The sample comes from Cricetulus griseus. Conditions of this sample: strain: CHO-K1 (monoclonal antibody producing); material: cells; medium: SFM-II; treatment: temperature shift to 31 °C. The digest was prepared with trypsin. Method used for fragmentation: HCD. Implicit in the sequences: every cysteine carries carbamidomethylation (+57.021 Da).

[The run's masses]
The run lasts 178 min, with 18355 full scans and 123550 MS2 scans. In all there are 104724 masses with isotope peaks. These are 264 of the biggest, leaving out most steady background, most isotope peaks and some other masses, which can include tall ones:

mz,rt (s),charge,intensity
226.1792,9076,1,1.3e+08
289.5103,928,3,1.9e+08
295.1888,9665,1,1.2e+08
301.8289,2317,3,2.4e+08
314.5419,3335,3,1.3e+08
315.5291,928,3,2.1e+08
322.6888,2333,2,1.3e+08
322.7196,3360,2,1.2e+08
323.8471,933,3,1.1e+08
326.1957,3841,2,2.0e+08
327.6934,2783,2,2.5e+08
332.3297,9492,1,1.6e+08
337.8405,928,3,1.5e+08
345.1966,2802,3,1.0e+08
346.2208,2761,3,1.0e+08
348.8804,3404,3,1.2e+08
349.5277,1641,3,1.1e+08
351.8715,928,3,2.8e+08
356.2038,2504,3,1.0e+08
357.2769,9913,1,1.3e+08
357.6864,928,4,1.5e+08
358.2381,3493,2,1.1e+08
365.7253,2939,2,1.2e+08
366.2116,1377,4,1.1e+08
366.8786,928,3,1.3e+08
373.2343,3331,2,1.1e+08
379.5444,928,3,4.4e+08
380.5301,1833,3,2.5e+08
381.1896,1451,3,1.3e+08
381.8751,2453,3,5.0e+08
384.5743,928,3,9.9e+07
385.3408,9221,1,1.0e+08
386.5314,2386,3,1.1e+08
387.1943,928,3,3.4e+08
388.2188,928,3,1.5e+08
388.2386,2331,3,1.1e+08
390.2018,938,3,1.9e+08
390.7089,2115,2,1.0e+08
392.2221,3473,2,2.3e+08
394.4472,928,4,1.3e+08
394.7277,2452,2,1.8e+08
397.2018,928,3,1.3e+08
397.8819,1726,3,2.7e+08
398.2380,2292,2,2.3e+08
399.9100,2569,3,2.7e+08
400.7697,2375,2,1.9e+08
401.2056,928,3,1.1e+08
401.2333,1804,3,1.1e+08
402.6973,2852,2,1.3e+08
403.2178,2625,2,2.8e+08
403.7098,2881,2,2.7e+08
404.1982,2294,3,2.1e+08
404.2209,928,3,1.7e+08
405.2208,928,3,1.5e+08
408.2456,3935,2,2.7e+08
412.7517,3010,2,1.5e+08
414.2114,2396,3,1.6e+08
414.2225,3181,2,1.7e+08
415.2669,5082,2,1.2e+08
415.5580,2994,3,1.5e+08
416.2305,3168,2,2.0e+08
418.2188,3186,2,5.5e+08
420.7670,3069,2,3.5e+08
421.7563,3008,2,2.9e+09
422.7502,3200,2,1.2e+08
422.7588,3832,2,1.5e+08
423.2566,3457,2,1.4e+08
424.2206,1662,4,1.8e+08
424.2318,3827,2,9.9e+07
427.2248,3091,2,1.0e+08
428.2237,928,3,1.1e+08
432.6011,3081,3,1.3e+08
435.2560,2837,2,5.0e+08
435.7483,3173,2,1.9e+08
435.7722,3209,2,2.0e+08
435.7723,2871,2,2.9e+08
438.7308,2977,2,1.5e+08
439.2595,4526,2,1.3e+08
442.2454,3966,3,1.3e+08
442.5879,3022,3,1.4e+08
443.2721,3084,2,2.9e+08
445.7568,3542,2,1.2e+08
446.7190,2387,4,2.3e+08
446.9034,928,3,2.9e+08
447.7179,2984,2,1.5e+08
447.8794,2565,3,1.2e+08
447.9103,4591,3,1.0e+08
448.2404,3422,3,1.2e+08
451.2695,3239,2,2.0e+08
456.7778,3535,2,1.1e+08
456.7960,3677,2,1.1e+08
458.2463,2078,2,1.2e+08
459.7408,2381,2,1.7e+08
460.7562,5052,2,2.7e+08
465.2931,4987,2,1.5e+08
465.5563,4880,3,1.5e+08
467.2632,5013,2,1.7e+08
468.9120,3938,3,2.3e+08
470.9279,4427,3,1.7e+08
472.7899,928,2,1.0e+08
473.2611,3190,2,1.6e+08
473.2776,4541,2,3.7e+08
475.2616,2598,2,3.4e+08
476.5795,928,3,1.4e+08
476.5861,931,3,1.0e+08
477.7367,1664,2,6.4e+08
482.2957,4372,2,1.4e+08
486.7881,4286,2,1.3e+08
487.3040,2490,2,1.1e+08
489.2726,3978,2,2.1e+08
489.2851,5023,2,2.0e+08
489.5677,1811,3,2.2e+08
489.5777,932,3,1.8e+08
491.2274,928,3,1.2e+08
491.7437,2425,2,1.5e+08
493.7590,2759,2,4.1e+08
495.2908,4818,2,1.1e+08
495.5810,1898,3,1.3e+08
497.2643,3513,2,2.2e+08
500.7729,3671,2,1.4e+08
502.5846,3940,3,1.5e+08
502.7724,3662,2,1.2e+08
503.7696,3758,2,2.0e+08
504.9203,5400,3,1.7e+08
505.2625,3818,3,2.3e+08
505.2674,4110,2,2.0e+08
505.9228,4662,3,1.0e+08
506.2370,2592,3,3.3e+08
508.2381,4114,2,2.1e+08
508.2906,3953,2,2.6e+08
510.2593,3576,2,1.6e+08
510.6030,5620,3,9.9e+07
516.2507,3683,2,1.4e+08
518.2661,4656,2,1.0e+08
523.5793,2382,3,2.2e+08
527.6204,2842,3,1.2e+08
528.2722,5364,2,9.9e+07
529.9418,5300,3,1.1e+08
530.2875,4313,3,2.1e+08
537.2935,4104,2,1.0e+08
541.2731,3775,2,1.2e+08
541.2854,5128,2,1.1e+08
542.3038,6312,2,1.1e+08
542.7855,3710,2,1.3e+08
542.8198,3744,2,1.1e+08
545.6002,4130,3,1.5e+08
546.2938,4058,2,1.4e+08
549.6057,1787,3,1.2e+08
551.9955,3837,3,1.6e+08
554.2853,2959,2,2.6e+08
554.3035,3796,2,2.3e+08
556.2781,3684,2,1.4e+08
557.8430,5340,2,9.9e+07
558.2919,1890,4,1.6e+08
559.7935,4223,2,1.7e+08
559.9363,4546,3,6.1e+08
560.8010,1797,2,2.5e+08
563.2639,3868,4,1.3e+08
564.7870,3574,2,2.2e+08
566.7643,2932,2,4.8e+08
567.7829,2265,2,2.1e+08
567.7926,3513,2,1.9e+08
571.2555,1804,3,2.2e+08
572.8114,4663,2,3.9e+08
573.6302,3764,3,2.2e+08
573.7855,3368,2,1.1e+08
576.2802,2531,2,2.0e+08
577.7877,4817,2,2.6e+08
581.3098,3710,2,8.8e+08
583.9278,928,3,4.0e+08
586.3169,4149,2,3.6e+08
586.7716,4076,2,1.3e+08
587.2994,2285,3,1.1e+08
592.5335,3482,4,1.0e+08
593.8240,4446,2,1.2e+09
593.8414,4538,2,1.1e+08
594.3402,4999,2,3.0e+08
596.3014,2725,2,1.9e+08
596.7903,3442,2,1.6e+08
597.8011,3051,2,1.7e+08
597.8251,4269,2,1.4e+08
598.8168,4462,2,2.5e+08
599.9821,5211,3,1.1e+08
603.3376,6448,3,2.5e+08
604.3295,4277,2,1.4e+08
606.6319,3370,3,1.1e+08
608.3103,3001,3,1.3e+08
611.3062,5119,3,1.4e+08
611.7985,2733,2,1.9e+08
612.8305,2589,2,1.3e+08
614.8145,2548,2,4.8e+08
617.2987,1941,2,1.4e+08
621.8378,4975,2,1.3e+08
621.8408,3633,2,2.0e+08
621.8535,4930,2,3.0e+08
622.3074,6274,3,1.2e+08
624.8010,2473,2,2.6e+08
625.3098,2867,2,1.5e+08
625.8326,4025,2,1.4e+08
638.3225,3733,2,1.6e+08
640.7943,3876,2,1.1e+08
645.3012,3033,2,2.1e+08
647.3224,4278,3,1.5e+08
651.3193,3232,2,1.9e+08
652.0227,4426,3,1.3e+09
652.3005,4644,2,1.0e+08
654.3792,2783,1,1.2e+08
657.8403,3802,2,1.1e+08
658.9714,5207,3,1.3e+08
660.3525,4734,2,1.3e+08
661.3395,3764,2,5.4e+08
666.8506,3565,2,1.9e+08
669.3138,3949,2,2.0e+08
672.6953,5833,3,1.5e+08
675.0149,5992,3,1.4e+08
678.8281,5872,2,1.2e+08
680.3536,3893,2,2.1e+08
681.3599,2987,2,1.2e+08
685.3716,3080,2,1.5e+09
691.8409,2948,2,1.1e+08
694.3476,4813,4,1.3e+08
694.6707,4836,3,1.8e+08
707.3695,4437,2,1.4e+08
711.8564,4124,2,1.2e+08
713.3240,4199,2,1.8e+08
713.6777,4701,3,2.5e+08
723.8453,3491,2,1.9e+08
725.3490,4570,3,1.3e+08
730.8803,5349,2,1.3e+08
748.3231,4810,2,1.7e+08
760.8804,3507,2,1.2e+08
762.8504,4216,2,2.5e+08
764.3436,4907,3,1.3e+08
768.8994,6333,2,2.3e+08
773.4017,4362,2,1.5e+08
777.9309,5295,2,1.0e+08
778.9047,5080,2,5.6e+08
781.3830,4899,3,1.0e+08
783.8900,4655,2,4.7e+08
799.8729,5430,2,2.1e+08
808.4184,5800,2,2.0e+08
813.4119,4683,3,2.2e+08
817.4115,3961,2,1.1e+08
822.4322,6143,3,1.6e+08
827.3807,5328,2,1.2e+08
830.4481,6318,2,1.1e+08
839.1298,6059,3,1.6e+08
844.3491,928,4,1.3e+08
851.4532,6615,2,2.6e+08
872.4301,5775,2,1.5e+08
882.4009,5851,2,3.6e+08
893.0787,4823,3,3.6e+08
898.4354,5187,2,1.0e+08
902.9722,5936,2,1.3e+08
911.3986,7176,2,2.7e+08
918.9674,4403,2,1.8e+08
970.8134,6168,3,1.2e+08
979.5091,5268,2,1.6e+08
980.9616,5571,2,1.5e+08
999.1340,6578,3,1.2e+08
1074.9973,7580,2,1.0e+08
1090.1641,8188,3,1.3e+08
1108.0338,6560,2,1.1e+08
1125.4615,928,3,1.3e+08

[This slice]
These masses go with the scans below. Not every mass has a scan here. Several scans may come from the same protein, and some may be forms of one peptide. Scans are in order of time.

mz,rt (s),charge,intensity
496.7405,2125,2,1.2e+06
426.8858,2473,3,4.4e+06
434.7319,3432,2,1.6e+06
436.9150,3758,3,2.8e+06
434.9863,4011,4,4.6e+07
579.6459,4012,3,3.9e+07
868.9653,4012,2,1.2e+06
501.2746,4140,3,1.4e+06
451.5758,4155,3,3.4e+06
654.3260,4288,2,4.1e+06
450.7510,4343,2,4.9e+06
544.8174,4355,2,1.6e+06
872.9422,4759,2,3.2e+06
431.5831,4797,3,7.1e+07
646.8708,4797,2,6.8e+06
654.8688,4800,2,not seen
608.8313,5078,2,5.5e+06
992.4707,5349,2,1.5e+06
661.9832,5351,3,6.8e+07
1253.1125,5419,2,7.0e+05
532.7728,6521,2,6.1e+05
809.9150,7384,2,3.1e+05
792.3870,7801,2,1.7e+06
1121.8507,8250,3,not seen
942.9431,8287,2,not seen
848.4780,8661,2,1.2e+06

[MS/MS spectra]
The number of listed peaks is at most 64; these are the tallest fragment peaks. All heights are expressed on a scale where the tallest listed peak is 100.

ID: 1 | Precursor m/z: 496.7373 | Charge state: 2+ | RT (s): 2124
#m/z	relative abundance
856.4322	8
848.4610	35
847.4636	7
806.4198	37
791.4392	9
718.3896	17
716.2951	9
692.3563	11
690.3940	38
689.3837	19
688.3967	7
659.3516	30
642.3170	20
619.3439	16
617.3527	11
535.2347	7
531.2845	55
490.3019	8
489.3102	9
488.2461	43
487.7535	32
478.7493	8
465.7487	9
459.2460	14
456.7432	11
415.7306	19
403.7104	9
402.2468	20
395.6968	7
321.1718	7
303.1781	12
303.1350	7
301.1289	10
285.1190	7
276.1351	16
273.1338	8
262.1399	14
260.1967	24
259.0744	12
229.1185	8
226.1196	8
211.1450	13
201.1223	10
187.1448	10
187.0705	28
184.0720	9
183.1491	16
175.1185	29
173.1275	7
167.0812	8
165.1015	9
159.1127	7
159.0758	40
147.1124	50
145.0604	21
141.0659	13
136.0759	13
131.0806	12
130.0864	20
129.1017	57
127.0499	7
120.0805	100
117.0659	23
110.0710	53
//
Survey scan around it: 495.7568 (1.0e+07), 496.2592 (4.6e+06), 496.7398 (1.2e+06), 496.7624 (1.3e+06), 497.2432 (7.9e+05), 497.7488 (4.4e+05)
Rank 1: GEFQEVQR (confidence 0.90)
Source protein: Transducin beta-like protein 2 (Tbl2, A0A3L7HMJ0)
Labelled peaks:
m/z 120.0805: Imm-F
m/z 159.0758: a2
m/z 175.1185: y1
m/z 187.0705: b2
m/z 303.1781: y2
m/z 321.1718: y5-H2O 2+
m/z 402.2468: y3
m/z 403.7104: y6 2+
m/z 531.2845: y4
m/z 642.3170: y5-NH3
m/z 659.3516: y5
m/z 806.4198: y6

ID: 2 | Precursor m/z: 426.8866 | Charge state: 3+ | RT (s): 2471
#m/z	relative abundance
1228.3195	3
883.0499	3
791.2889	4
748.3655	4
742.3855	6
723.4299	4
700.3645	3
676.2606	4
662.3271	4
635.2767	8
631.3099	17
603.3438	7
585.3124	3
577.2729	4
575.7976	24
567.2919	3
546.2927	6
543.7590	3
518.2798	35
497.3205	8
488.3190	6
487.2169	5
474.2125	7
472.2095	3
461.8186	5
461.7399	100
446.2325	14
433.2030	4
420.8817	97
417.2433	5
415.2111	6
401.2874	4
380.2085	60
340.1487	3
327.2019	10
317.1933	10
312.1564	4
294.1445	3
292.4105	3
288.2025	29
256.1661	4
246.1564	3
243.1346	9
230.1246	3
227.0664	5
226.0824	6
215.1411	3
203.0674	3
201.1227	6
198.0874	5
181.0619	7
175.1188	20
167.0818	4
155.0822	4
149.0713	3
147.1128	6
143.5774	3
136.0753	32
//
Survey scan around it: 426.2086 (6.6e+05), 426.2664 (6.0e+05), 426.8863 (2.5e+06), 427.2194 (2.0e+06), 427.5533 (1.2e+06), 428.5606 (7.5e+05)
Rank 1: QDIYGREELR (confidence 0.99)
Source protein: Serpin H1 (I79_021710, G3IDD4)
Labelled peaks:
m/z 136.0753: Imm-Y
m/z 175.1188: y1
m/z 226.0824: b2-H2O
m/z 227.0664: b2-NH3
m/z 243.1346: int. EL
m/z 288.2025: y2
m/z 340.1487: b3-NH3
m/z 380.2085: y6 2+
m/z 417.2433: y3
m/z 420.8817: parent-H2O 3+
m/z 461.7399: y7 2+
m/z 487.2169: b8-H2O 2+
m/z 518.2798: y8 2+
m/z 543.7590: b9-H2O 2+
m/z 546.2927: y4
m/z 567.2919: y9-NH3 2+
m/z 575.7976: y9 2+
m/z 577.2729: b5
m/z 742.3855: y6-NH3

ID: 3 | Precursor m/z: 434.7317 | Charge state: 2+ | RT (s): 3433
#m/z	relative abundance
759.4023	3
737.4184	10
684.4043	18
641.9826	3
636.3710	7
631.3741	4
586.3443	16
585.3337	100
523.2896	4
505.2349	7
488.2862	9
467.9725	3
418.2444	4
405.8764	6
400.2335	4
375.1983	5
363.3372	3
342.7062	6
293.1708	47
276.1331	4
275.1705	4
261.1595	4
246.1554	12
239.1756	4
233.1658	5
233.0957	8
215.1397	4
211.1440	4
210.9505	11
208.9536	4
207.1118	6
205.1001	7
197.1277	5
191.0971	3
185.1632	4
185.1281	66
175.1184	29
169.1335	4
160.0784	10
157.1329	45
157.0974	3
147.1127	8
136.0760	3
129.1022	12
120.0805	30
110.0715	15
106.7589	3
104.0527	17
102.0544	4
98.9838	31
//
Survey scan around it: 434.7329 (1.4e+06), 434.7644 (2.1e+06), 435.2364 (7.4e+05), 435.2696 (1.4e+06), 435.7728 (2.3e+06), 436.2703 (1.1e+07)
Rank 1: MTLTFQK (confidence 0.98)
Source protein: rRNA adenine N(6)-methyltransferase (A0A8C2MYZ0)
Labelled peaks:
m/z 104.0527: Imm-M
m/z 120.0805: Imm-F
m/z 129.1022: y1-H2O
m/z 147.1127: y1
m/z 205.1001: a2
m/z 233.0957: b2
m/z 275.1705: y2
m/z 523.2896: y4
m/z 636.3710: y5
m/z 737.4184: y6

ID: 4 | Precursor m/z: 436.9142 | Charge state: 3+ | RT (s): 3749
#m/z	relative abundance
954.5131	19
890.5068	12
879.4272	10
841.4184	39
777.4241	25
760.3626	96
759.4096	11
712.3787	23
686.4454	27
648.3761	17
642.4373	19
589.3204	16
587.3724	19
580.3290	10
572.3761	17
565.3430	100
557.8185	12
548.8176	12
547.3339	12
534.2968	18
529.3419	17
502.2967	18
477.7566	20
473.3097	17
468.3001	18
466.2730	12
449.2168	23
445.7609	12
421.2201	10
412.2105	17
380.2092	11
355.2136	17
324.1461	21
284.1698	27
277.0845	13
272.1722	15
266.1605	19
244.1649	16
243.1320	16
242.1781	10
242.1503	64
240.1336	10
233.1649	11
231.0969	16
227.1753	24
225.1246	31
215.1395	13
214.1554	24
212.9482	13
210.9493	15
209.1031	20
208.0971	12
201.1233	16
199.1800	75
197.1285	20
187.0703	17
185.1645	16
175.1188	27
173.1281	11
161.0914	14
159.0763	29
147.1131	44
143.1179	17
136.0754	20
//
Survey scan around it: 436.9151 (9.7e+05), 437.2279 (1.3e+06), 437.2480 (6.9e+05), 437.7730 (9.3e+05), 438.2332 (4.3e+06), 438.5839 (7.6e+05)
Rank 1: LQILEM[Oxidation]PLAHK (confidence 0.99)
Source protein: Serpin H1 (I79_021710, G3IDD4)
Labelled peaks:
m/z 147.1131: y1
m/z 214.1554: a2
m/z 225.1246: b2-NH3
m/z 242.1503: b2
m/z 266.1605: y2-H2O
m/z 284.1698: y2
m/z 355.2136: y3
m/z 412.2105: y7-H2O 2+
m/z 421.2201: y7 2+
m/z 445.7609: y8-CH4SO 2+
m/z 468.3001: y4
m/z 477.7566: y8 2+
m/z 502.2967: y9-CH4SO 2+
m/z 534.2968: y9 2+
m/z 565.3430: y5
m/z 580.3290: b5-NH3
m/z 589.3204: y10-H2O 2+
m/z 712.3787: y6
m/z 777.4241: y7-CH4SO
m/z 841.4184: y7
m/z 890.5068: y8-CH4SO
m/z 954.5131: y8

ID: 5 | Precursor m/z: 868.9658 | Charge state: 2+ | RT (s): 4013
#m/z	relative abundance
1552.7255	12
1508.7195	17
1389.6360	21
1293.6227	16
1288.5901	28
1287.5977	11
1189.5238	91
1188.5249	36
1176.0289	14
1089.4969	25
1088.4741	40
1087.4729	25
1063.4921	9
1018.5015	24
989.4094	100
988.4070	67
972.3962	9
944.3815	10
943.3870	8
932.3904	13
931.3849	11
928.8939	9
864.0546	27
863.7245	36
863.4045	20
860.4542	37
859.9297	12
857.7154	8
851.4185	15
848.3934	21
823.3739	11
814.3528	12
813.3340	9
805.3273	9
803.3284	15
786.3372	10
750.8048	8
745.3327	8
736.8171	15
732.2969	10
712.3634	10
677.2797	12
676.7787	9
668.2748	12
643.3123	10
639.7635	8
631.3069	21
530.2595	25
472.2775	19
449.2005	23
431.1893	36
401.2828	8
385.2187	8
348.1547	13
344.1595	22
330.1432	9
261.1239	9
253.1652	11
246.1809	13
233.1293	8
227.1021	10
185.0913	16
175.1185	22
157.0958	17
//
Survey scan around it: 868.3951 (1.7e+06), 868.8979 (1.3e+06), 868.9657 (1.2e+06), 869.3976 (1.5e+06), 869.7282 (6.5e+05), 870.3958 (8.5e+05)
Rank 1: LRDEEVHTGLGELLR (confidence 0.90)
Source protein: Serpin H1 (I79_021710, G3IDD4)
Labelled peaks:
m/z 175.1185: y1
m/z 253.1652: b2-NH3
m/z 385.2187: b3
m/z 401.2828: y3
m/z 643.3123: b5
m/z 860.4542: parent-NH3 2+

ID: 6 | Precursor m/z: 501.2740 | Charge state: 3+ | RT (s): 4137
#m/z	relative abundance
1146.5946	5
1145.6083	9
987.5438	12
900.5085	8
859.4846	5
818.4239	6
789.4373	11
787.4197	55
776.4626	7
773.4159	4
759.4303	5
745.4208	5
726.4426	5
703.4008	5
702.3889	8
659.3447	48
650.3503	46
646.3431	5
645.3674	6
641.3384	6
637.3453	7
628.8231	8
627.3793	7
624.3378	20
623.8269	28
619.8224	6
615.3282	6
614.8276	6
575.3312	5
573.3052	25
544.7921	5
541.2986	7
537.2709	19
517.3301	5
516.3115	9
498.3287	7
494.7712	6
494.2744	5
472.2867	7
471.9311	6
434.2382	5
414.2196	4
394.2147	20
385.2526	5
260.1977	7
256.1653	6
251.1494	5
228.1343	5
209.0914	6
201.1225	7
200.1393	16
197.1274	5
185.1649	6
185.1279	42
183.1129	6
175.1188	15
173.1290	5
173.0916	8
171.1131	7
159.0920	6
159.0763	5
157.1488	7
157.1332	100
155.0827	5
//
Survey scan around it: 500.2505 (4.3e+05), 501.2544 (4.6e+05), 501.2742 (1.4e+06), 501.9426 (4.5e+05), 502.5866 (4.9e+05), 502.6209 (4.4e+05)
Rank 1: ALATGTSIHLFNTR (confidence 0.99)
Source protein: Transducin beta-like protein 2 (Tbl2, A0A3L7HMJ0)
Labelled peaks:
m/z 155.0827: int. AT-H2O
m/z 157.1332: a2
m/z 159.0763: int. TG
m/z 173.0916: int. AT
m/z 173.1290: int. SI-CO
m/z 175.1188: y1
m/z 183.1129: int. SI-H2O
m/z 185.1279: b2
m/z 201.1225: int. SI
m/z 251.1494: int. IH
m/z 256.1653: b3
m/z 394.2147: y6 2+
m/z 494.2744: y8 2+
m/z 494.7712: y8 2+ iso1
m/z 537.2709: y4
m/z 544.7921: y9 2+
m/z 573.3052: y10 2+
m/z 614.8276: y11-H2O 2+
m/z 615.3282: y11-NH3 2+
m/z 623.8269: y11 2+
m/z 650.3503: y5
m/z 659.3447: y12 2+
m/z 787.4197: y6
m/z 900.5085: y7
m/z 987.5438: y8
m/z 1145.6083: y10

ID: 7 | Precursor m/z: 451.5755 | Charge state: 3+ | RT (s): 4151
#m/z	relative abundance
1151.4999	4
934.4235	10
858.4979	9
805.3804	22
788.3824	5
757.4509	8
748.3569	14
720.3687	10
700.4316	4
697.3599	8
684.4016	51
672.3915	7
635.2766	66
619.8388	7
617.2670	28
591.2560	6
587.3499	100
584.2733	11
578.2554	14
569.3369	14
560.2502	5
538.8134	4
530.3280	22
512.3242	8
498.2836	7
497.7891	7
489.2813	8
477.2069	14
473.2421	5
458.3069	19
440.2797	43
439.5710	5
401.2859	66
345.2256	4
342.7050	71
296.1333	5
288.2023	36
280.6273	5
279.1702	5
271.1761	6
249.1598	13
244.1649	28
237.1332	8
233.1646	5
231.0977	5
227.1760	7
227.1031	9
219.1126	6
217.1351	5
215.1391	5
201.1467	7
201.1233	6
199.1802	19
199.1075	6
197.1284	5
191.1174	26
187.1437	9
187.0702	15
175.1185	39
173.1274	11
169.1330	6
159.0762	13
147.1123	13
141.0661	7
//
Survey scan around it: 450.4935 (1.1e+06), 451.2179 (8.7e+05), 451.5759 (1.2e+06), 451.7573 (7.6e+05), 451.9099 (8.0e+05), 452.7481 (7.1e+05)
Rank 1: EEVHTGLGELLR (confidence 0.99)
Source protein: Serpin H1 (I79_021710, G3IDD4)
Labelled peaks:
m/z 141.0661: int. TG-H2O
m/z 159.0762: int. TG
m/z 175.1185: y1
m/z 187.0702: int. GE
m/z 199.1802: int. LL-CO
m/z 201.1467: y3 2+
m/z 227.1760: int. LL
m/z 231.0977: a2
m/z 237.1332: int. VH
m/z 271.1761: y2-NH3
m/z 288.2023: y2
m/z 296.1333: int. HTG
m/z 401.2859: y3
m/z 477.2069: b4-H2O
m/z 489.2813: y9-H2O 2+
m/z 498.2836: y9 2+
m/z 530.3280: y4
m/z 538.8134: y10-H2O 2+
m/z 569.3369: y5-H2O
m/z 578.2554: b5-H2O
m/z 587.3499: y5
m/z 635.2766: b6-H2O
m/z 700.4316: y6
m/z 748.3569: b7-H2O
m/z 757.4509: y7
m/z 805.3804: b8-H2O
m/z 858.4979: y8
m/z 934.4235: b9-H2O

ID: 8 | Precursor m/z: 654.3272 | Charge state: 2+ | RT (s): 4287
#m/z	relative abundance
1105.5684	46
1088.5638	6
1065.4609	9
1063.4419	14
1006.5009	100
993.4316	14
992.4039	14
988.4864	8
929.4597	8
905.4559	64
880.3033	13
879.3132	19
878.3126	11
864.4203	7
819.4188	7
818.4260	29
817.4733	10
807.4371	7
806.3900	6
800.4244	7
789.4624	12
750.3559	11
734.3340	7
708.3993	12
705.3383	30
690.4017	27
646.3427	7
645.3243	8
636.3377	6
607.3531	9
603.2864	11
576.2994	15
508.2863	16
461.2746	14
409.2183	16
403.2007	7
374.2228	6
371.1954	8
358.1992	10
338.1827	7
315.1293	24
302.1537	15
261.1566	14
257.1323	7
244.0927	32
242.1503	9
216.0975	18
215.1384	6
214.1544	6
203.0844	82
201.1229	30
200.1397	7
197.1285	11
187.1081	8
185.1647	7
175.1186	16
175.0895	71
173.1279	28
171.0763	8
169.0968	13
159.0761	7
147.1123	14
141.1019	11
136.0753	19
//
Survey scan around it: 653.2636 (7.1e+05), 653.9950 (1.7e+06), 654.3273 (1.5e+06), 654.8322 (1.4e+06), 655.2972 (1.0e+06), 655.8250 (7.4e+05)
Rank 1: AMVTSLEDSLNK (confidence 0.99)
Source protein: Nucleoprotein TPR (Tpr, A0A8C2MUJ2)
Labelled peaks:
m/z 147.1123: y1
m/z 173.1279: int. VT-CO
m/z 175.0895: a2
m/z 201.1229: int. VT
m/z 203.0844: b2
m/z 261.1566: y2
m/z 302.1537: b3
m/z 403.2007: b4
m/z 461.2746: y4
m/z 576.2994: y5
m/z 645.3243: parent-H2O 2+
m/z 705.3383: y6
m/z 800.4244: y7-H2O
m/z 818.4260: y7
m/z 905.4559: y8
m/z 988.4864: y9-H2O
m/z 1006.5009: y9
m/z 1105.5684: y10

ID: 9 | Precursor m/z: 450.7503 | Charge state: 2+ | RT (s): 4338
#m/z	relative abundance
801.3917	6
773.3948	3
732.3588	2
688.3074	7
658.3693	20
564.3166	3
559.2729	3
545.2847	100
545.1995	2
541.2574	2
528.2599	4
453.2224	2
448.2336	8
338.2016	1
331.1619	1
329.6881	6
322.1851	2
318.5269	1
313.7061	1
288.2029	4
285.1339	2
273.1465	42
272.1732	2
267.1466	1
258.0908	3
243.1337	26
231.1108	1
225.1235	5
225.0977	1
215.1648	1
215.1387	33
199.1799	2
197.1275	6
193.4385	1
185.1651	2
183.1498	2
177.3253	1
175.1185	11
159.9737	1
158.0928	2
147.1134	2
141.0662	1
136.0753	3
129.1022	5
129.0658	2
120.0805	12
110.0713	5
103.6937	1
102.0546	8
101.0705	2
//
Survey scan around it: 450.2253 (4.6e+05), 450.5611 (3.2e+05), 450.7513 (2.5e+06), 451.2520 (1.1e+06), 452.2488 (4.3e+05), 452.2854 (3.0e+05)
Rank 1: ELLPCLR (confidence 0.99)
Source protein: Aflatoxin B1 aldehyde reductase member 2 isoform X2 (LOC100751755, A0A8C2M8R7)
Labelled peaks:
m/z 102.0546: a1
m/z 158.0928: y1-NH3
m/z 175.1185: y1
m/z 215.1387: a2
m/z 225.1235: b2-H2O
m/z 243.1337: b2
m/z 258.0908: int. PC
m/z 273.1465: y4 2+
m/z 288.2029: y2
m/z 329.6881: y5 2+
m/z 448.2336: y3
m/z 528.2599: y4-NH3
m/z 545.2847: y4
m/z 658.3693: y5

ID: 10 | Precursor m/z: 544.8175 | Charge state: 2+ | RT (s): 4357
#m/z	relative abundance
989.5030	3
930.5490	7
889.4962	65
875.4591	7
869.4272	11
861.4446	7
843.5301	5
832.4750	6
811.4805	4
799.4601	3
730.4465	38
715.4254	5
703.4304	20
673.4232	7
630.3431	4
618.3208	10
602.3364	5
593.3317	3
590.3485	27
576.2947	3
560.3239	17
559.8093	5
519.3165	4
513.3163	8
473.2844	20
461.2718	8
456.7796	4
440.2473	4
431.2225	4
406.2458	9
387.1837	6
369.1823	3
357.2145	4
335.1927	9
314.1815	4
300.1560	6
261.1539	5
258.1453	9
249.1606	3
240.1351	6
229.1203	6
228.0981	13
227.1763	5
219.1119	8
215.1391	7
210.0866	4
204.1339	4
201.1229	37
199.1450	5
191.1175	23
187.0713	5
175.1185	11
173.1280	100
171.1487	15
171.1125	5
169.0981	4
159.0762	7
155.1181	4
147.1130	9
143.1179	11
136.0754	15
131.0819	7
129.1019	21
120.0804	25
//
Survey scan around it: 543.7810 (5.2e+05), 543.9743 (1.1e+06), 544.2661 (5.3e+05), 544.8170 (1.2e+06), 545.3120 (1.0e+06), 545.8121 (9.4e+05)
Rank 1: ASSLGLVSLGGK (confidence 0.99)
Source protein: Serpin H1 (I79_021710, G3IDD4)
Labelled peaks:
m/z 129.1019: y1-H2O
m/z 131.0819: a2
m/z 147.1130: y1
m/z 159.0762: b2
m/z 204.1339: y2
m/z 228.0981: b3-H2O
m/z 261.1539: y3
m/z 357.2145: y4-NH3
m/z 456.7796: y10-H2O 2+
m/z 461.2718: y5
m/z 673.4232: y7
m/z 730.4465: y8
m/z 843.5301: y9

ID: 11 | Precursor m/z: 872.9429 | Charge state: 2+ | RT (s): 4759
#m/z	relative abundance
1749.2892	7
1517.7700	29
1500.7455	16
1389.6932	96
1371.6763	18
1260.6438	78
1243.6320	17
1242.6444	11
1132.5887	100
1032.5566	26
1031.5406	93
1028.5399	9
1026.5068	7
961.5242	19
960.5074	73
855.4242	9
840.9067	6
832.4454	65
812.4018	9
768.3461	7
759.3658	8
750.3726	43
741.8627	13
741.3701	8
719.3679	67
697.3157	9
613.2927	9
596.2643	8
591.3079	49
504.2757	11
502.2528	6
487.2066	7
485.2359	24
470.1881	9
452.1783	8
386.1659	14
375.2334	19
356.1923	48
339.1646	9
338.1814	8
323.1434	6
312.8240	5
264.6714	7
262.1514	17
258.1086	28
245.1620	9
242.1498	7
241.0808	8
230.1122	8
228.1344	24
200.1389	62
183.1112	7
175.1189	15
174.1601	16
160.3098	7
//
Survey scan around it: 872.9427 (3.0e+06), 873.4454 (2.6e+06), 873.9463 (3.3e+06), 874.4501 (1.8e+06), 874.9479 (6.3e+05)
Rank 1: NLQEQTAQLQSELSR (confidence 0.99)
Source protein: Nucleoprotein TPR (Tpr, A0A8C2MUJ2)
Labelled peaks:
m/z 175.1189: y1
m/z 200.1389: a2
m/z 228.1344: b2
m/z 230.1122: int. QT
m/z 242.1498: int. LQ
m/z 258.1086: int. QE
m/z 262.1514: y2
m/z 338.1814: b3-H2O
m/z 339.1646: b3-NH3
m/z 356.1923: b3
m/z 375.2334: y3
m/z 386.1659: int. QEQ
m/z 485.2359: b4
m/z 504.2757: y4
m/z 591.3079: y5
m/z 596.2643: b5-NH3
m/z 613.2927: b5
m/z 697.3157: b6-NH3
m/z 719.3679: y6
m/z 750.3726: y13-H2O 2+
m/z 768.3461: b7-NH3
m/z 832.4454: y7
m/z 960.5074: y8
m/z 1026.5068: b9
m/z 1031.5406: y9
m/z 1132.5887: y10
m/z 1242.6444: y11-H2O
m/z 1243.6320: y11-NH3
m/z 1260.6438: y11
m/z 1371.6763: y12-H2O
m/z 1389.6932: y12
m/z 1500.7455: y13-NH3
m/z 1517.7700: y13

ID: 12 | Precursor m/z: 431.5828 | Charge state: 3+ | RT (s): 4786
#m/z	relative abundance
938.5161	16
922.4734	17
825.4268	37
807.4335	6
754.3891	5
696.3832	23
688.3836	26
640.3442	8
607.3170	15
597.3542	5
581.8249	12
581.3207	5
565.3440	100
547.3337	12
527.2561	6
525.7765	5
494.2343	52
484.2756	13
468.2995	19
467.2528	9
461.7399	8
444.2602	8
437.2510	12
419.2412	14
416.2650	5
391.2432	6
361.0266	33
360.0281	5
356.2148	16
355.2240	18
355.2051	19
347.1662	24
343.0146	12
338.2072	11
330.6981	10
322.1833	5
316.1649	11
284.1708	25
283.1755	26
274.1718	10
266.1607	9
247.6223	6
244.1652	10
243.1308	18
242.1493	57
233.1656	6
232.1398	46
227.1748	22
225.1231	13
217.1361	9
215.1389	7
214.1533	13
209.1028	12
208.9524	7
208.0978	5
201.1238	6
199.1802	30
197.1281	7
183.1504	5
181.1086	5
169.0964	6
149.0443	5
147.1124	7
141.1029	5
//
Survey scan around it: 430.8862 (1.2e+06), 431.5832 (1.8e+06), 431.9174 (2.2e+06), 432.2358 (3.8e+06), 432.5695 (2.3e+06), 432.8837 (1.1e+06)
Against scan 4, the neutral mass is about 15.99 Da lighter. Recurring here: scan 4's b2, y1, y2, y3 and y5. Shifted by that mass: that scan's y6 to 696.3832, y7 to 825.4268, y8 to 938.5161.
Rank 1: LQILEMPLAHK (confidence 0.99)
Source protein: Serpin H1 (I79_021710, G3IDD4)
Labelled peaks:
m/z 147.1124: y1
m/z 181.1086: int. AH-CO
m/z 199.1802: int. IL-CO
m/z 209.1028: int. AH
m/z 214.1533: a2
m/z 215.1389: int. LE-CO
m/z 225.1231: b2-NH3
m/z 227.1748: int. IL
m/z 242.1493: b2
m/z 243.1308: int. LE
m/z 266.1607: y2-H2O
m/z 283.1755: y5 2+
m/z 284.1708: y2
m/z 338.2072: b3-NH3
m/z 355.2051: y3
m/z 356.2148: int. ILE
m/z 419.2412: int. PLAH
m/z 484.2756: int. QILE
m/z 565.3440: y5
m/z 581.3207: y10-H2O 2+
m/z 597.3542: b5
m/z 696.3832: y6
m/z 807.4335: b7-H2O
m/z 825.4268: y7
m/z 938.5161: y8
Further peaks fit a co-eluting peptide: MLKPAFIFDGR, charge 3, m/z 432.24; its peaks: y2 232.1398, y3 347.1662, y4 494.2343, y5 607.3170, b6 688.3836, y6 754.3891, y8 922.4734

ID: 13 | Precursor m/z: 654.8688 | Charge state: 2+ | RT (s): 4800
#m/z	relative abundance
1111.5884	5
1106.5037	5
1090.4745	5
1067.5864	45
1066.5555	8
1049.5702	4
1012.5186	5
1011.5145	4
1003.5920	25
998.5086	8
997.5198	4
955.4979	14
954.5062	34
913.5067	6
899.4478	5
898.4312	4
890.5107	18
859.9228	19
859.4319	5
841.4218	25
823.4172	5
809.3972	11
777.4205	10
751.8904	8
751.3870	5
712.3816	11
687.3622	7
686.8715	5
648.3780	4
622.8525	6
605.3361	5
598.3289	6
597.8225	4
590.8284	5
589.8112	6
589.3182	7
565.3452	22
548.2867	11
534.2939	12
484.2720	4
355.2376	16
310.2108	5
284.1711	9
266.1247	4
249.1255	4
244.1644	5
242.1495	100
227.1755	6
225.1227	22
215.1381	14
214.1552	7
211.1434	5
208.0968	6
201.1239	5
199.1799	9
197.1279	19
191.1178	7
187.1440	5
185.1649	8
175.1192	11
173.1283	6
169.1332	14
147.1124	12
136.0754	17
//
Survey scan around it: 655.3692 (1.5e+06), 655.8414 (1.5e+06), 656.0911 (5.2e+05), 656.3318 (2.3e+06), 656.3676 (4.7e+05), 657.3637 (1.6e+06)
Same neutral mass as scan 4, in a different charge state, but 18 min later. Shared peaks include that scan's b2, y1, y2, y5, y6, y7, y8 and y9 2+.
Rank 1: LQILEM[Oxidation]PLAHK (confidence 0.99)
Source protein: Serpin H1 (I79_021710, G3IDD4)
Labelled peaks:
m/z 147.1124: y1
m/z 199.1799: int. IL-CO
m/z 211.1434: int. PL
m/z 214.1552: a2
m/z 225.1227: b2-NH3
m/z 227.1755: int. IL
m/z 242.1495: b2
m/z 284.1711: y2
m/z 355.2376: b3
m/z 484.2720: int. QILE
m/z 534.2939: y9 2+
m/z 565.3452: y5
m/z 589.3182: y10-H2O 2+
m/z 589.8112: y10-NH3 2+
m/z 598.3289: y10 2+
m/z 648.3780: y6-CH4SO
m/z 712.3816: y6
m/z 777.4205: y7-CH4SO
m/z 823.4172: y7-H2O
m/z 841.4218: y7
m/z 890.5107: y8-CH4SO
m/z 954.5062: y8
m/z 1003.5920: y9-CH4SO
m/z 1049.5702: y9-H2O
m/z 1067.5864: y9

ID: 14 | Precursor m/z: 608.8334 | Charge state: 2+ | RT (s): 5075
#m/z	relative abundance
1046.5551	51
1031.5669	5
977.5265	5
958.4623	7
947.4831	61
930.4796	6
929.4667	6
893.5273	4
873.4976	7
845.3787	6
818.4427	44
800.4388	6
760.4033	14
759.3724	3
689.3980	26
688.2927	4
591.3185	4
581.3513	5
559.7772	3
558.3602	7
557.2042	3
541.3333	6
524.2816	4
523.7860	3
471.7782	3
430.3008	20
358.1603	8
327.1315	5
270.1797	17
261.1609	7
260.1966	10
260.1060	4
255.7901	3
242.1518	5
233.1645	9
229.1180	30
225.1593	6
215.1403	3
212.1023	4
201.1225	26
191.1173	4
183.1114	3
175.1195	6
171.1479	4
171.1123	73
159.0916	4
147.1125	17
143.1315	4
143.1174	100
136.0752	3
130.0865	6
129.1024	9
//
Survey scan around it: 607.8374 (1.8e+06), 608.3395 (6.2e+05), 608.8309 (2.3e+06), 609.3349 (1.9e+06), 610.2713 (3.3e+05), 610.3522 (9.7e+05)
Rank 1: AVVEEMQGLLK (confidence 0.99)
Source protein: Transducin beta-like protein 2 (Tbl2, A0A3L7HMJ0)
Labelled peaks:
m/z 129.1024: y1-H2O
m/z 130.0865: y1-NH3
m/z 143.1174: a2
m/z 147.1125: y1
m/z 171.1123: b2
m/z 201.1225: int. VE-CO
m/z 229.1180: int. VE
m/z 260.1060: int. MQ
m/z 260.1966: y2
m/z 270.1797: b3
m/z 358.1603: int. VEE
m/z 430.3008: y4
m/z 541.3333: y5-NH3
m/z 558.3602: y5
m/z 689.3980: y6
m/z 800.4388: y7-H2O
m/z 818.4427: y7
m/z 929.4667: y8-H2O
m/z 947.4831: y8
m/z 1046.5551: y9

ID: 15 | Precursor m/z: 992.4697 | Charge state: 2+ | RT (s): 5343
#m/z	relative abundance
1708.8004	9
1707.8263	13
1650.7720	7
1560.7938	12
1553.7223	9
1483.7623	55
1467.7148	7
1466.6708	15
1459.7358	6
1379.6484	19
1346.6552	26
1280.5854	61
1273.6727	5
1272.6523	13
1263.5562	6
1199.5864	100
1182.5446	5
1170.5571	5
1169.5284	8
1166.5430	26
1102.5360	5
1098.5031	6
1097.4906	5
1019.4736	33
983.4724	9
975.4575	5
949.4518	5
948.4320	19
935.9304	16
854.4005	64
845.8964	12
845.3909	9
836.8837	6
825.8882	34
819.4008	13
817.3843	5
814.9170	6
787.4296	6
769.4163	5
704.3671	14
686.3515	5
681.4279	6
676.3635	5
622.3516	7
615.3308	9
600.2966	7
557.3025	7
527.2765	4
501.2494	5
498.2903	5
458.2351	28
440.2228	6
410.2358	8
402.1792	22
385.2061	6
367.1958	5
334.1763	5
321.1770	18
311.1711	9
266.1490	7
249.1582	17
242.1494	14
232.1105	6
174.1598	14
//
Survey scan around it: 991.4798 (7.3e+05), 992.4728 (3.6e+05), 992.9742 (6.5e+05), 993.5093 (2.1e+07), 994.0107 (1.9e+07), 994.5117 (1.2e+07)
Rank 1: LYGPSSVNFAEDFVHSSK (confidence 0.99)
Source protein: Serpin H1 (I79_021710, G3IDD4)
Labelled peaks:
m/z 249.1582: a2
m/z 321.1770: y3
m/z 334.1763: b3
m/z 440.2228: y4-H2O
m/z 458.2351: y4
m/z 557.3025: y5
m/z 676.3635: a7
m/z 686.3515: b7-H2O
m/z 704.3671: b7
m/z 817.3843: y15-NH3 2+
m/z 819.4008: y7
m/z 825.8882: y15 2+
m/z 845.3909: y16-H2O 2+
m/z 845.8964: y16-NH3 2+
m/z 854.4005: y16 2+
m/z 935.9304: y17 2+
m/z 948.4320: y8
m/z 983.4724: parent-H2O 2+
m/z 1019.4736: y9
m/z 1166.5430: y10
m/z 1263.5562: b12-NH3
m/z 1280.5854: b12
m/z 1379.6484: y12
m/z 1466.6708: y13
m/z 1553.7223: y14
m/z 1650.7720: y15

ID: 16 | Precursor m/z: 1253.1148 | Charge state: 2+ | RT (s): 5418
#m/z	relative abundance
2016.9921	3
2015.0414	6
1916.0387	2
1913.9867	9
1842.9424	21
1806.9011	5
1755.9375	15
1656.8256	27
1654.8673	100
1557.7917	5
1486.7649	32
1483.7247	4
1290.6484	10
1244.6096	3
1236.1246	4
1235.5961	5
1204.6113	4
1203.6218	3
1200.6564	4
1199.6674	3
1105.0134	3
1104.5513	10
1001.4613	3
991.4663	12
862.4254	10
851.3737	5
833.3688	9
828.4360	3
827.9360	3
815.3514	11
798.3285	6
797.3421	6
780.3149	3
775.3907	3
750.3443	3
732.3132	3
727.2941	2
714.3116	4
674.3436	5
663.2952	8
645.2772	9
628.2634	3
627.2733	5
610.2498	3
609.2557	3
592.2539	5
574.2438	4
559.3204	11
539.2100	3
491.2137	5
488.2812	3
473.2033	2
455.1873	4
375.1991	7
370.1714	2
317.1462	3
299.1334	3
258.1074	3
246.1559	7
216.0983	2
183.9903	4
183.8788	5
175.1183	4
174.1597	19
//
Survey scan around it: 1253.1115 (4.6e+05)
Rank 1: SSTSQTASTPAPVSVIESTDAIEAR (confidence 0.99)
Source protein: Nucleoprotein TPR (Tpr, A0A8C2MUJ2)
Labelled peaks:
m/z 175.1183: y1
m/z 216.0983: int. SQ
m/z 246.1559: y2
m/z 258.1074: b3-H2O
m/z 299.1334: int. TSQ-H2O
m/z 317.1462: int. TSQ
m/z 375.1991: y3
m/z 473.2033: b5-H2O
m/z 488.2812: y4
m/z 491.2137: b5
m/z 559.3204: y5
m/z 574.2438: b6-H2O
m/z 592.2539: b6
m/z 645.2772: b7-H2O
m/z 663.2952: b7
m/z 674.3436: y6
m/z 732.3132: b8-H2O
m/z 775.3907: y7
m/z 827.9360: y16 2+
m/z 828.4360: y16 2+ iso1
m/z 833.3688: b9-H2O
m/z 851.3737: b9
m/z 862.4254: y8
m/z 991.4663: y9
m/z 1001.4613: b11-H2O
m/z 1104.5513: y10
m/z 1203.6218: y11
m/z 1244.6096: parent-NH3 2+
m/z 1290.6484: y12
m/z 1486.7649: y14
m/z 1557.7917: y15
m/z 1654.8673: y16
m/z 1842.9424: y18
m/z 1913.9867: y19
m/z 2015.0414: y20

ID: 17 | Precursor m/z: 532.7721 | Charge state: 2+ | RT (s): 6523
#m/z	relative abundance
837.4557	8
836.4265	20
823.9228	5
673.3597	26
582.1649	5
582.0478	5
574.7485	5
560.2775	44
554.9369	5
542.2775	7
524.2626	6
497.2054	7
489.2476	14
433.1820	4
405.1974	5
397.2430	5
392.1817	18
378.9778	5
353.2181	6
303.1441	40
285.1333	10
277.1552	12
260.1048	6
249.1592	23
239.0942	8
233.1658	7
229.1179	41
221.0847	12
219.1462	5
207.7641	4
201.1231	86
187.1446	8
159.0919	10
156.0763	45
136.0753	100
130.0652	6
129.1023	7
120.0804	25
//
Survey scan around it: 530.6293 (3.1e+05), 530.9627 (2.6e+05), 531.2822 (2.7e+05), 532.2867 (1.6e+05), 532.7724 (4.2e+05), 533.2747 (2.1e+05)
Rank 1: DLYLASVFH (confidence 0.99)
Source protein: Serpin H1 (I79_021710, G3IDD4)
Labelled peaks:
m/z 120.0804: Imm-F
m/z 136.0753: Imm-Y
m/z 156.0763: y1
m/z 201.1231: a2
m/z 229.1179: b2
m/z 249.1592: int. LY-CO
m/z 277.1552: int. LY
m/z 285.1333: y2-H2O
m/z 303.1441: y2
m/z 392.1817: b3
m/z 489.2476: y4
m/z 524.2626: parent-NH3 2+
m/z 542.2775: y5-H2O
m/z 560.2775: y5
m/z 673.3597: y6
m/z 836.4265: y7

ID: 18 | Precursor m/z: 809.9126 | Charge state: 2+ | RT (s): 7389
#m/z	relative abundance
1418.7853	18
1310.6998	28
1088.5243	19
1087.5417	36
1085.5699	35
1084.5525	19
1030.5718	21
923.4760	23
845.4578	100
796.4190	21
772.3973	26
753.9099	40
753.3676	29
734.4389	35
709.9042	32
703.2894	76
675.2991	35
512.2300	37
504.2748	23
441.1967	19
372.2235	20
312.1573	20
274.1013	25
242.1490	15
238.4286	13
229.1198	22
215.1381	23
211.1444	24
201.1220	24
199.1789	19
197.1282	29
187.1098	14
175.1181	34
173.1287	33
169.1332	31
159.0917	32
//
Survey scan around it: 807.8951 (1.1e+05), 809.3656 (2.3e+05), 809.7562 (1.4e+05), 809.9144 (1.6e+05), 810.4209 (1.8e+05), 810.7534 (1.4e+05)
Rank 1: unassigned

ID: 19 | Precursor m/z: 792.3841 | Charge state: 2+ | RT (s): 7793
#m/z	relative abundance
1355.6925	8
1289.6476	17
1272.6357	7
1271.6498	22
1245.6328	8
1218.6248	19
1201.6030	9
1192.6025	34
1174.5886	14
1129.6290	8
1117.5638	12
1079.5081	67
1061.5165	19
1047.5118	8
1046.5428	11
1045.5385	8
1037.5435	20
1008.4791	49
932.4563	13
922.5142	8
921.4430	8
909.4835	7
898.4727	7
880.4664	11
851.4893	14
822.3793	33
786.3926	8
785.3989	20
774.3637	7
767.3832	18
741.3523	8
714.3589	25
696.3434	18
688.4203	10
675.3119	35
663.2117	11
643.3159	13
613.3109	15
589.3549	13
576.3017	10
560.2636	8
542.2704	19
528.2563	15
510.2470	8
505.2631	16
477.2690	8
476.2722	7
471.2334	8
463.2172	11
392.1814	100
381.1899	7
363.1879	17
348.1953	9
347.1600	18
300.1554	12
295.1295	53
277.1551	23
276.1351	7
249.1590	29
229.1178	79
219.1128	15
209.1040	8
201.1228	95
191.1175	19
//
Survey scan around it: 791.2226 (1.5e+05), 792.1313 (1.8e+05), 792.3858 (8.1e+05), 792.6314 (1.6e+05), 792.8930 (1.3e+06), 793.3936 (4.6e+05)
Relative to scan 17, the neutral mass is about 519.22 Da heavier. The peaks in common include that scan's b2 and b3. Shifted by that mass: that scan's y1 to 675.3119 (y6 here), y2 to 822.3793 (y7 here), y4 to 1008.4791 (y9 here), y5 to 1079.5081 (y10 here), y6 to 1192.6025 (y11 here).
Rank 1: DLYLASVFHATAFE (confidence 0.99)
Source protein: Serpin H1 (I79_021710, G3IDD4)
Labelled peaks:
m/z 191.1175: int. AF-CO
m/z 201.1228: a2
m/z 209.1040: int. HA
m/z 219.1128: int. AF
m/z 229.1178: b2
m/z 249.1590: int. LY-CO
m/z 277.1551: int. LY
m/z 295.1295: y2
m/z 381.1899: int. HATA
m/z 392.1814: b3
m/z 471.2334: int. SVFH
m/z 477.2690: a4
m/z 505.2631: b4
m/z 576.3017: b5
m/z 675.3119: y6
m/z 822.3793: y7
m/z 909.4835: b8
m/z 921.4430: y8
m/z 1008.4791: y9
m/z 1046.5428: b9
m/z 1061.5165: y10-H2O
m/z 1079.5081: y10
m/z 1117.5638: b10
m/z 1174.5886: y11-H2O
m/z 1192.6025: y11
m/z 1218.6248: b11
m/z 1271.6498: b12-H2O
m/z 1289.6476: b12

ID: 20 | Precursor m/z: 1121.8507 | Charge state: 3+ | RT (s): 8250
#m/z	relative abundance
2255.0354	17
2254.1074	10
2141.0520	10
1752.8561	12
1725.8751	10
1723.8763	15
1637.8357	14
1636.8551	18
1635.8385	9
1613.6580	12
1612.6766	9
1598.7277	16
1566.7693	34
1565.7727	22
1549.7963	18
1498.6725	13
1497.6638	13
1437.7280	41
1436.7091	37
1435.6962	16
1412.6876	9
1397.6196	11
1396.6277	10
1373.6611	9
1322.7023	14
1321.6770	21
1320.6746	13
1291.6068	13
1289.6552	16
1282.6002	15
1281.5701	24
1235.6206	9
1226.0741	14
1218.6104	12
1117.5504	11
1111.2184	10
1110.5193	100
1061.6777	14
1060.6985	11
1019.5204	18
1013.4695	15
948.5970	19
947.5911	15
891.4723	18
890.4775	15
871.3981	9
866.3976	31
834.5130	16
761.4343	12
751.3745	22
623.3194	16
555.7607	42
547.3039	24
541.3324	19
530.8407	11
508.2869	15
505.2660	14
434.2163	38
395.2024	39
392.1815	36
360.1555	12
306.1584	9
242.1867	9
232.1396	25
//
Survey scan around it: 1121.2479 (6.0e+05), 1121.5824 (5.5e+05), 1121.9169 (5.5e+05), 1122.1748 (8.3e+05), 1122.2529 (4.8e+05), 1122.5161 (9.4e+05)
Compared with scan 19, this peptide measures about 1779.78 Da heavier. Recurring here: scan 19's b3, b4, b10, b11 and b12.
Rank 1: DLYLASVFHATAFEWDTDGNPFDQDIYGR (confidence 0.90)
Source protein: Serpin H1 (I79_021710, G3IDD4)
Labelled peaks:
m/z 232.1396: y2
m/z 360.1555: int. PFD
m/z 392.1815: b3
m/z 395.2024: y3
m/z 505.2660: b4
m/z 508.2869: y4
m/z 555.7607: y9 2+
m/z 623.3194: y5
m/z 751.3745: y6
m/z 866.3976: y7
m/z 891.4723: b8-H2O
m/z 1013.4695: y8
m/z 1110.5193: y9
m/z 1117.5504: b10
m/z 1218.6104: b11
m/z 1281.5701: y11
m/z 1289.6552: b12
m/z 1396.6277: y12
m/z 1397.6196: y12 iso1
m/z 1436.7091: b13
m/z 1497.6638: y13
m/z 1498.6725: y13 iso1
m/z 1565.7727: b14
m/z 1566.7693: b14 iso1
m/z 1612.6766: y14
Further peaks fit a co-eluting peptide: AILKDPPVILYDEATSSLDSITEETILGAMR, charge 3, m/z 1121.25; its peaks: y2 306.1584, y4 434.2163, b5 541.3324, y5 547.3039, y7 761.4343, y8 890.4775, b9 947.5911, y9 1019.5204, y12 1320.6746

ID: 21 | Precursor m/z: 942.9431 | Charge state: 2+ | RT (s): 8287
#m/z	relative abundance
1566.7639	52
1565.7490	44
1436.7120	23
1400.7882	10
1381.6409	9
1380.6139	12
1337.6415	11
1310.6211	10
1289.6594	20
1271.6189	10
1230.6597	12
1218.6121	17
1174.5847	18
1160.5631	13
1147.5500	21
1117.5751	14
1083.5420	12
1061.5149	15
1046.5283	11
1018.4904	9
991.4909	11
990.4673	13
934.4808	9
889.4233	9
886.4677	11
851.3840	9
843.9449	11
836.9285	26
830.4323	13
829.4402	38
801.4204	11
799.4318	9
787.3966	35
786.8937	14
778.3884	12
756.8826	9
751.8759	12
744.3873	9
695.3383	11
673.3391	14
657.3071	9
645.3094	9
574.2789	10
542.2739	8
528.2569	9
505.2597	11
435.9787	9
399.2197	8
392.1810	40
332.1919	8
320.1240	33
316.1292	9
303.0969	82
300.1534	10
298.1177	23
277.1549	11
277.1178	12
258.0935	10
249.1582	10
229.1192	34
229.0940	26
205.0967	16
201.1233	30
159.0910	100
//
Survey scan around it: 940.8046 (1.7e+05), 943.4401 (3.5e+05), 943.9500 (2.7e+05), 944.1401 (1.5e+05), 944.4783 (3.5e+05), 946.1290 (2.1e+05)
Against scan 19, this peptide measures about 301.12 Da heavier. The peaks in common include scan 19's b2, b3, b4, b9, b10, b11 and b12. Moved by the same mass: that scan's y10 to 1380.6139 (y12 here).
Rank 1: DLYLASVFHATAFEWD (confidence 0.99)
Source protein: Serpin H1 (I79_021710, G3IDD4)
Labelled peaks:
m/z 159.0910: Imm-W
m/z 201.1233: a2
m/z 229.1192: b2
m/z 320.1240: y2
m/z 392.1810: b3
m/z 505.2597: b4
m/z 744.3873: b7-H2O
m/z 1046.5283: b9
m/z 1117.5751: b10
m/z 1218.6121: b11
m/z 1271.6189: b12-H2O
m/z 1289.6594: b12
m/z 1380.6139: y12
m/z 1436.7120: b13
m/z 1565.7490: b14
m/z 1566.7639: b14 iso1

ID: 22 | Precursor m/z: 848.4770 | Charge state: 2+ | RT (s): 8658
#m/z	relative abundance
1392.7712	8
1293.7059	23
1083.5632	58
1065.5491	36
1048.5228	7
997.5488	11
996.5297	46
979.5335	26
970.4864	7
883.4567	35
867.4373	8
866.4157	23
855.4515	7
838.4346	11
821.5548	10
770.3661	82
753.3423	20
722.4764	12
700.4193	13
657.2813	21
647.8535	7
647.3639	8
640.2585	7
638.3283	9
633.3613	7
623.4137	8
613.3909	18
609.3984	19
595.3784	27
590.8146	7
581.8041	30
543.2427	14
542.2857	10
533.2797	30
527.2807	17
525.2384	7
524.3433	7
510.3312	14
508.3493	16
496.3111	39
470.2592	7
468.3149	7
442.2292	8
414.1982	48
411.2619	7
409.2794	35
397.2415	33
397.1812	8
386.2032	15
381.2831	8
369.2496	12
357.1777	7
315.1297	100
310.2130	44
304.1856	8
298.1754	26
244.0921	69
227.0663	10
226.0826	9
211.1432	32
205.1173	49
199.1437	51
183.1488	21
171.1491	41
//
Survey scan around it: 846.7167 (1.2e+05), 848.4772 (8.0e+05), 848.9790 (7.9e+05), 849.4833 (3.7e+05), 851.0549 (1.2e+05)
Rank 1: DQAVENILLSPLVVVS (confidence 0.99)
Source protein: a variant or close relative of Serpin H1 (I79_021710, G3IDD4)
Labelled peaks:
m/z 171.1491: int. VV-CO
m/z 183.1488: int. PL-CO
m/z 199.1437: int. VV
m/z 205.1173: y2
m/z 211.1432: int. PL
m/z 226.0826: b2-H2O
m/z 227.0663: b2-NH3
m/z 244.0921: b2
m/z 298.1754: int. LSP
m/z 304.1856: y3
m/z 310.2130: int. PLV
m/z 315.1297: b3
m/z 357.1777: int. ENI
m/z 386.2032: a4
m/z 397.2415: int. SPLV
m/z 409.2794: int. PLVV
m/z 411.2619: int. LLSP
m/z 414.1982: b4
m/z 470.2592: int. ENIL
m/z 508.3493: int. PLVVV
m/z 543.2427: b5
m/z 595.3784: y6-H2O
m/z 613.3909: y6
m/z 640.2585: b6-NH3
m/z 657.2813: b6
m/z 700.4193: y7
m/z 753.3423: b7-NH3
m/z 770.3661: b7
m/z 855.4515: a8
m/z 866.4157: b8-NH3
m/z 883.4567: b8
m/z 996.5297: b9
m/z 1065.5491: b10-H2O
m/z 1083.5632: b10
m/z 1293.7059: b12
m/z 1392.7712: b13

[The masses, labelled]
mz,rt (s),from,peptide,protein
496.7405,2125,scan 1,GEFQEVQR,Tbl2
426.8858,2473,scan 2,QDIYGREELR,Serpin H1 (G3IDD4)
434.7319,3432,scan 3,MTLTFQK,rRNA adenine N(6)-methyltransferase (A0A8C2MYZ0)
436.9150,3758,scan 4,LQILEM[Oxidation]PLAHK,Serpin H1 (G3IDD4)
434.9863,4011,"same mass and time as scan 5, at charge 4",LRDEEVHTGLGELLR,Serpin H1 (G3IDD4)
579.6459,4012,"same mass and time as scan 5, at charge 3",LRDEEVHTGLGELLR,Serpin H1 (G3IDD4)
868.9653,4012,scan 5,LRDEEVHTGLGELLR,Serpin H1 (G3IDD4)
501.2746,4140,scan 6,ALATGTSIHLFNTR,Tbl2
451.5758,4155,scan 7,EEVHTGLGELLR,Serpin H1 (G3IDD4)
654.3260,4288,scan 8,AMVTSLEDSLNK,Tpr
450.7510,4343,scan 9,ELLPCLR,Aflatoxin B1 aldehyde reductase member 2 isoform X2 (A0A8C2M8R7)
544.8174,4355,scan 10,ASSLGLVSLGGK,Serpin H1 (G3IDD4)
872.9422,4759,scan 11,NLQEQTAQLQSELSR,Tpr
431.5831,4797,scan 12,LQILEMPLAHK,Serpin H1 (G3IDD4)
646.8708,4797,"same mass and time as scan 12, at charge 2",LQILEMPLAHK,Serpin H1 (G3IDD4)
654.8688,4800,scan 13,LQILEM[Oxidation]PLAHK,Serpin H1 (G3IDD4)
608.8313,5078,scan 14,AVVEEMQGLLK,Tbl2
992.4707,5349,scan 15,LYGPSSVNFAEDFVHSSK,Serpin H1 (G3IDD4)
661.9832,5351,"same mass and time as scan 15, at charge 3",LYGPSSVNFAEDFVHSSK,Serpin H1 (G3IDD4)
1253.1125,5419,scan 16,SSTSQTASTPAPVSVIESTDAIEAR,Tpr
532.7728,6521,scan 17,DLYLASVFH,Serpin H1 (G3IDD4)
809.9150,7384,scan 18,unknown,-
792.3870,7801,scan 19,DLYLASVFHATAFE,Serpin H1 (G3IDD4)
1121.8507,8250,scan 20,DLYLASVFHATAFEWDTDGNPFDQDIYGR,Serpin H1 (G3IDD4)
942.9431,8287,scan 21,DLYLASVFHATAFEWD,Serpin H1 (G3IDD4)
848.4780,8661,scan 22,DQAVENILLSPLVVVS,a variant or close relative of Serpin H1 (G3IDD4)

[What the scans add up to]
- Scans 1, 6 and 14: 3 peptides of Transducin beta-like protein 2 (Tbl2, A0A3L7HMJ0). These scans cover residues 261-268, 343-356 and 403-413 of its 443 residues.
- Scans 2, 4, 5, 7, 10, 12, 13, 15, 17, 19, 20, 21 and 22: 11 peptides of Serpin H1 (I79_021710, G3IDD4) or of its close relatives.
- Scans 8, 11 and 16: 3 peptides of Nucleoprotein TPR (Tpr, A0A8C2MUJ2). These scans cover residues 715-739, 1037-1048 and 1583-1597 of its 2431 residues.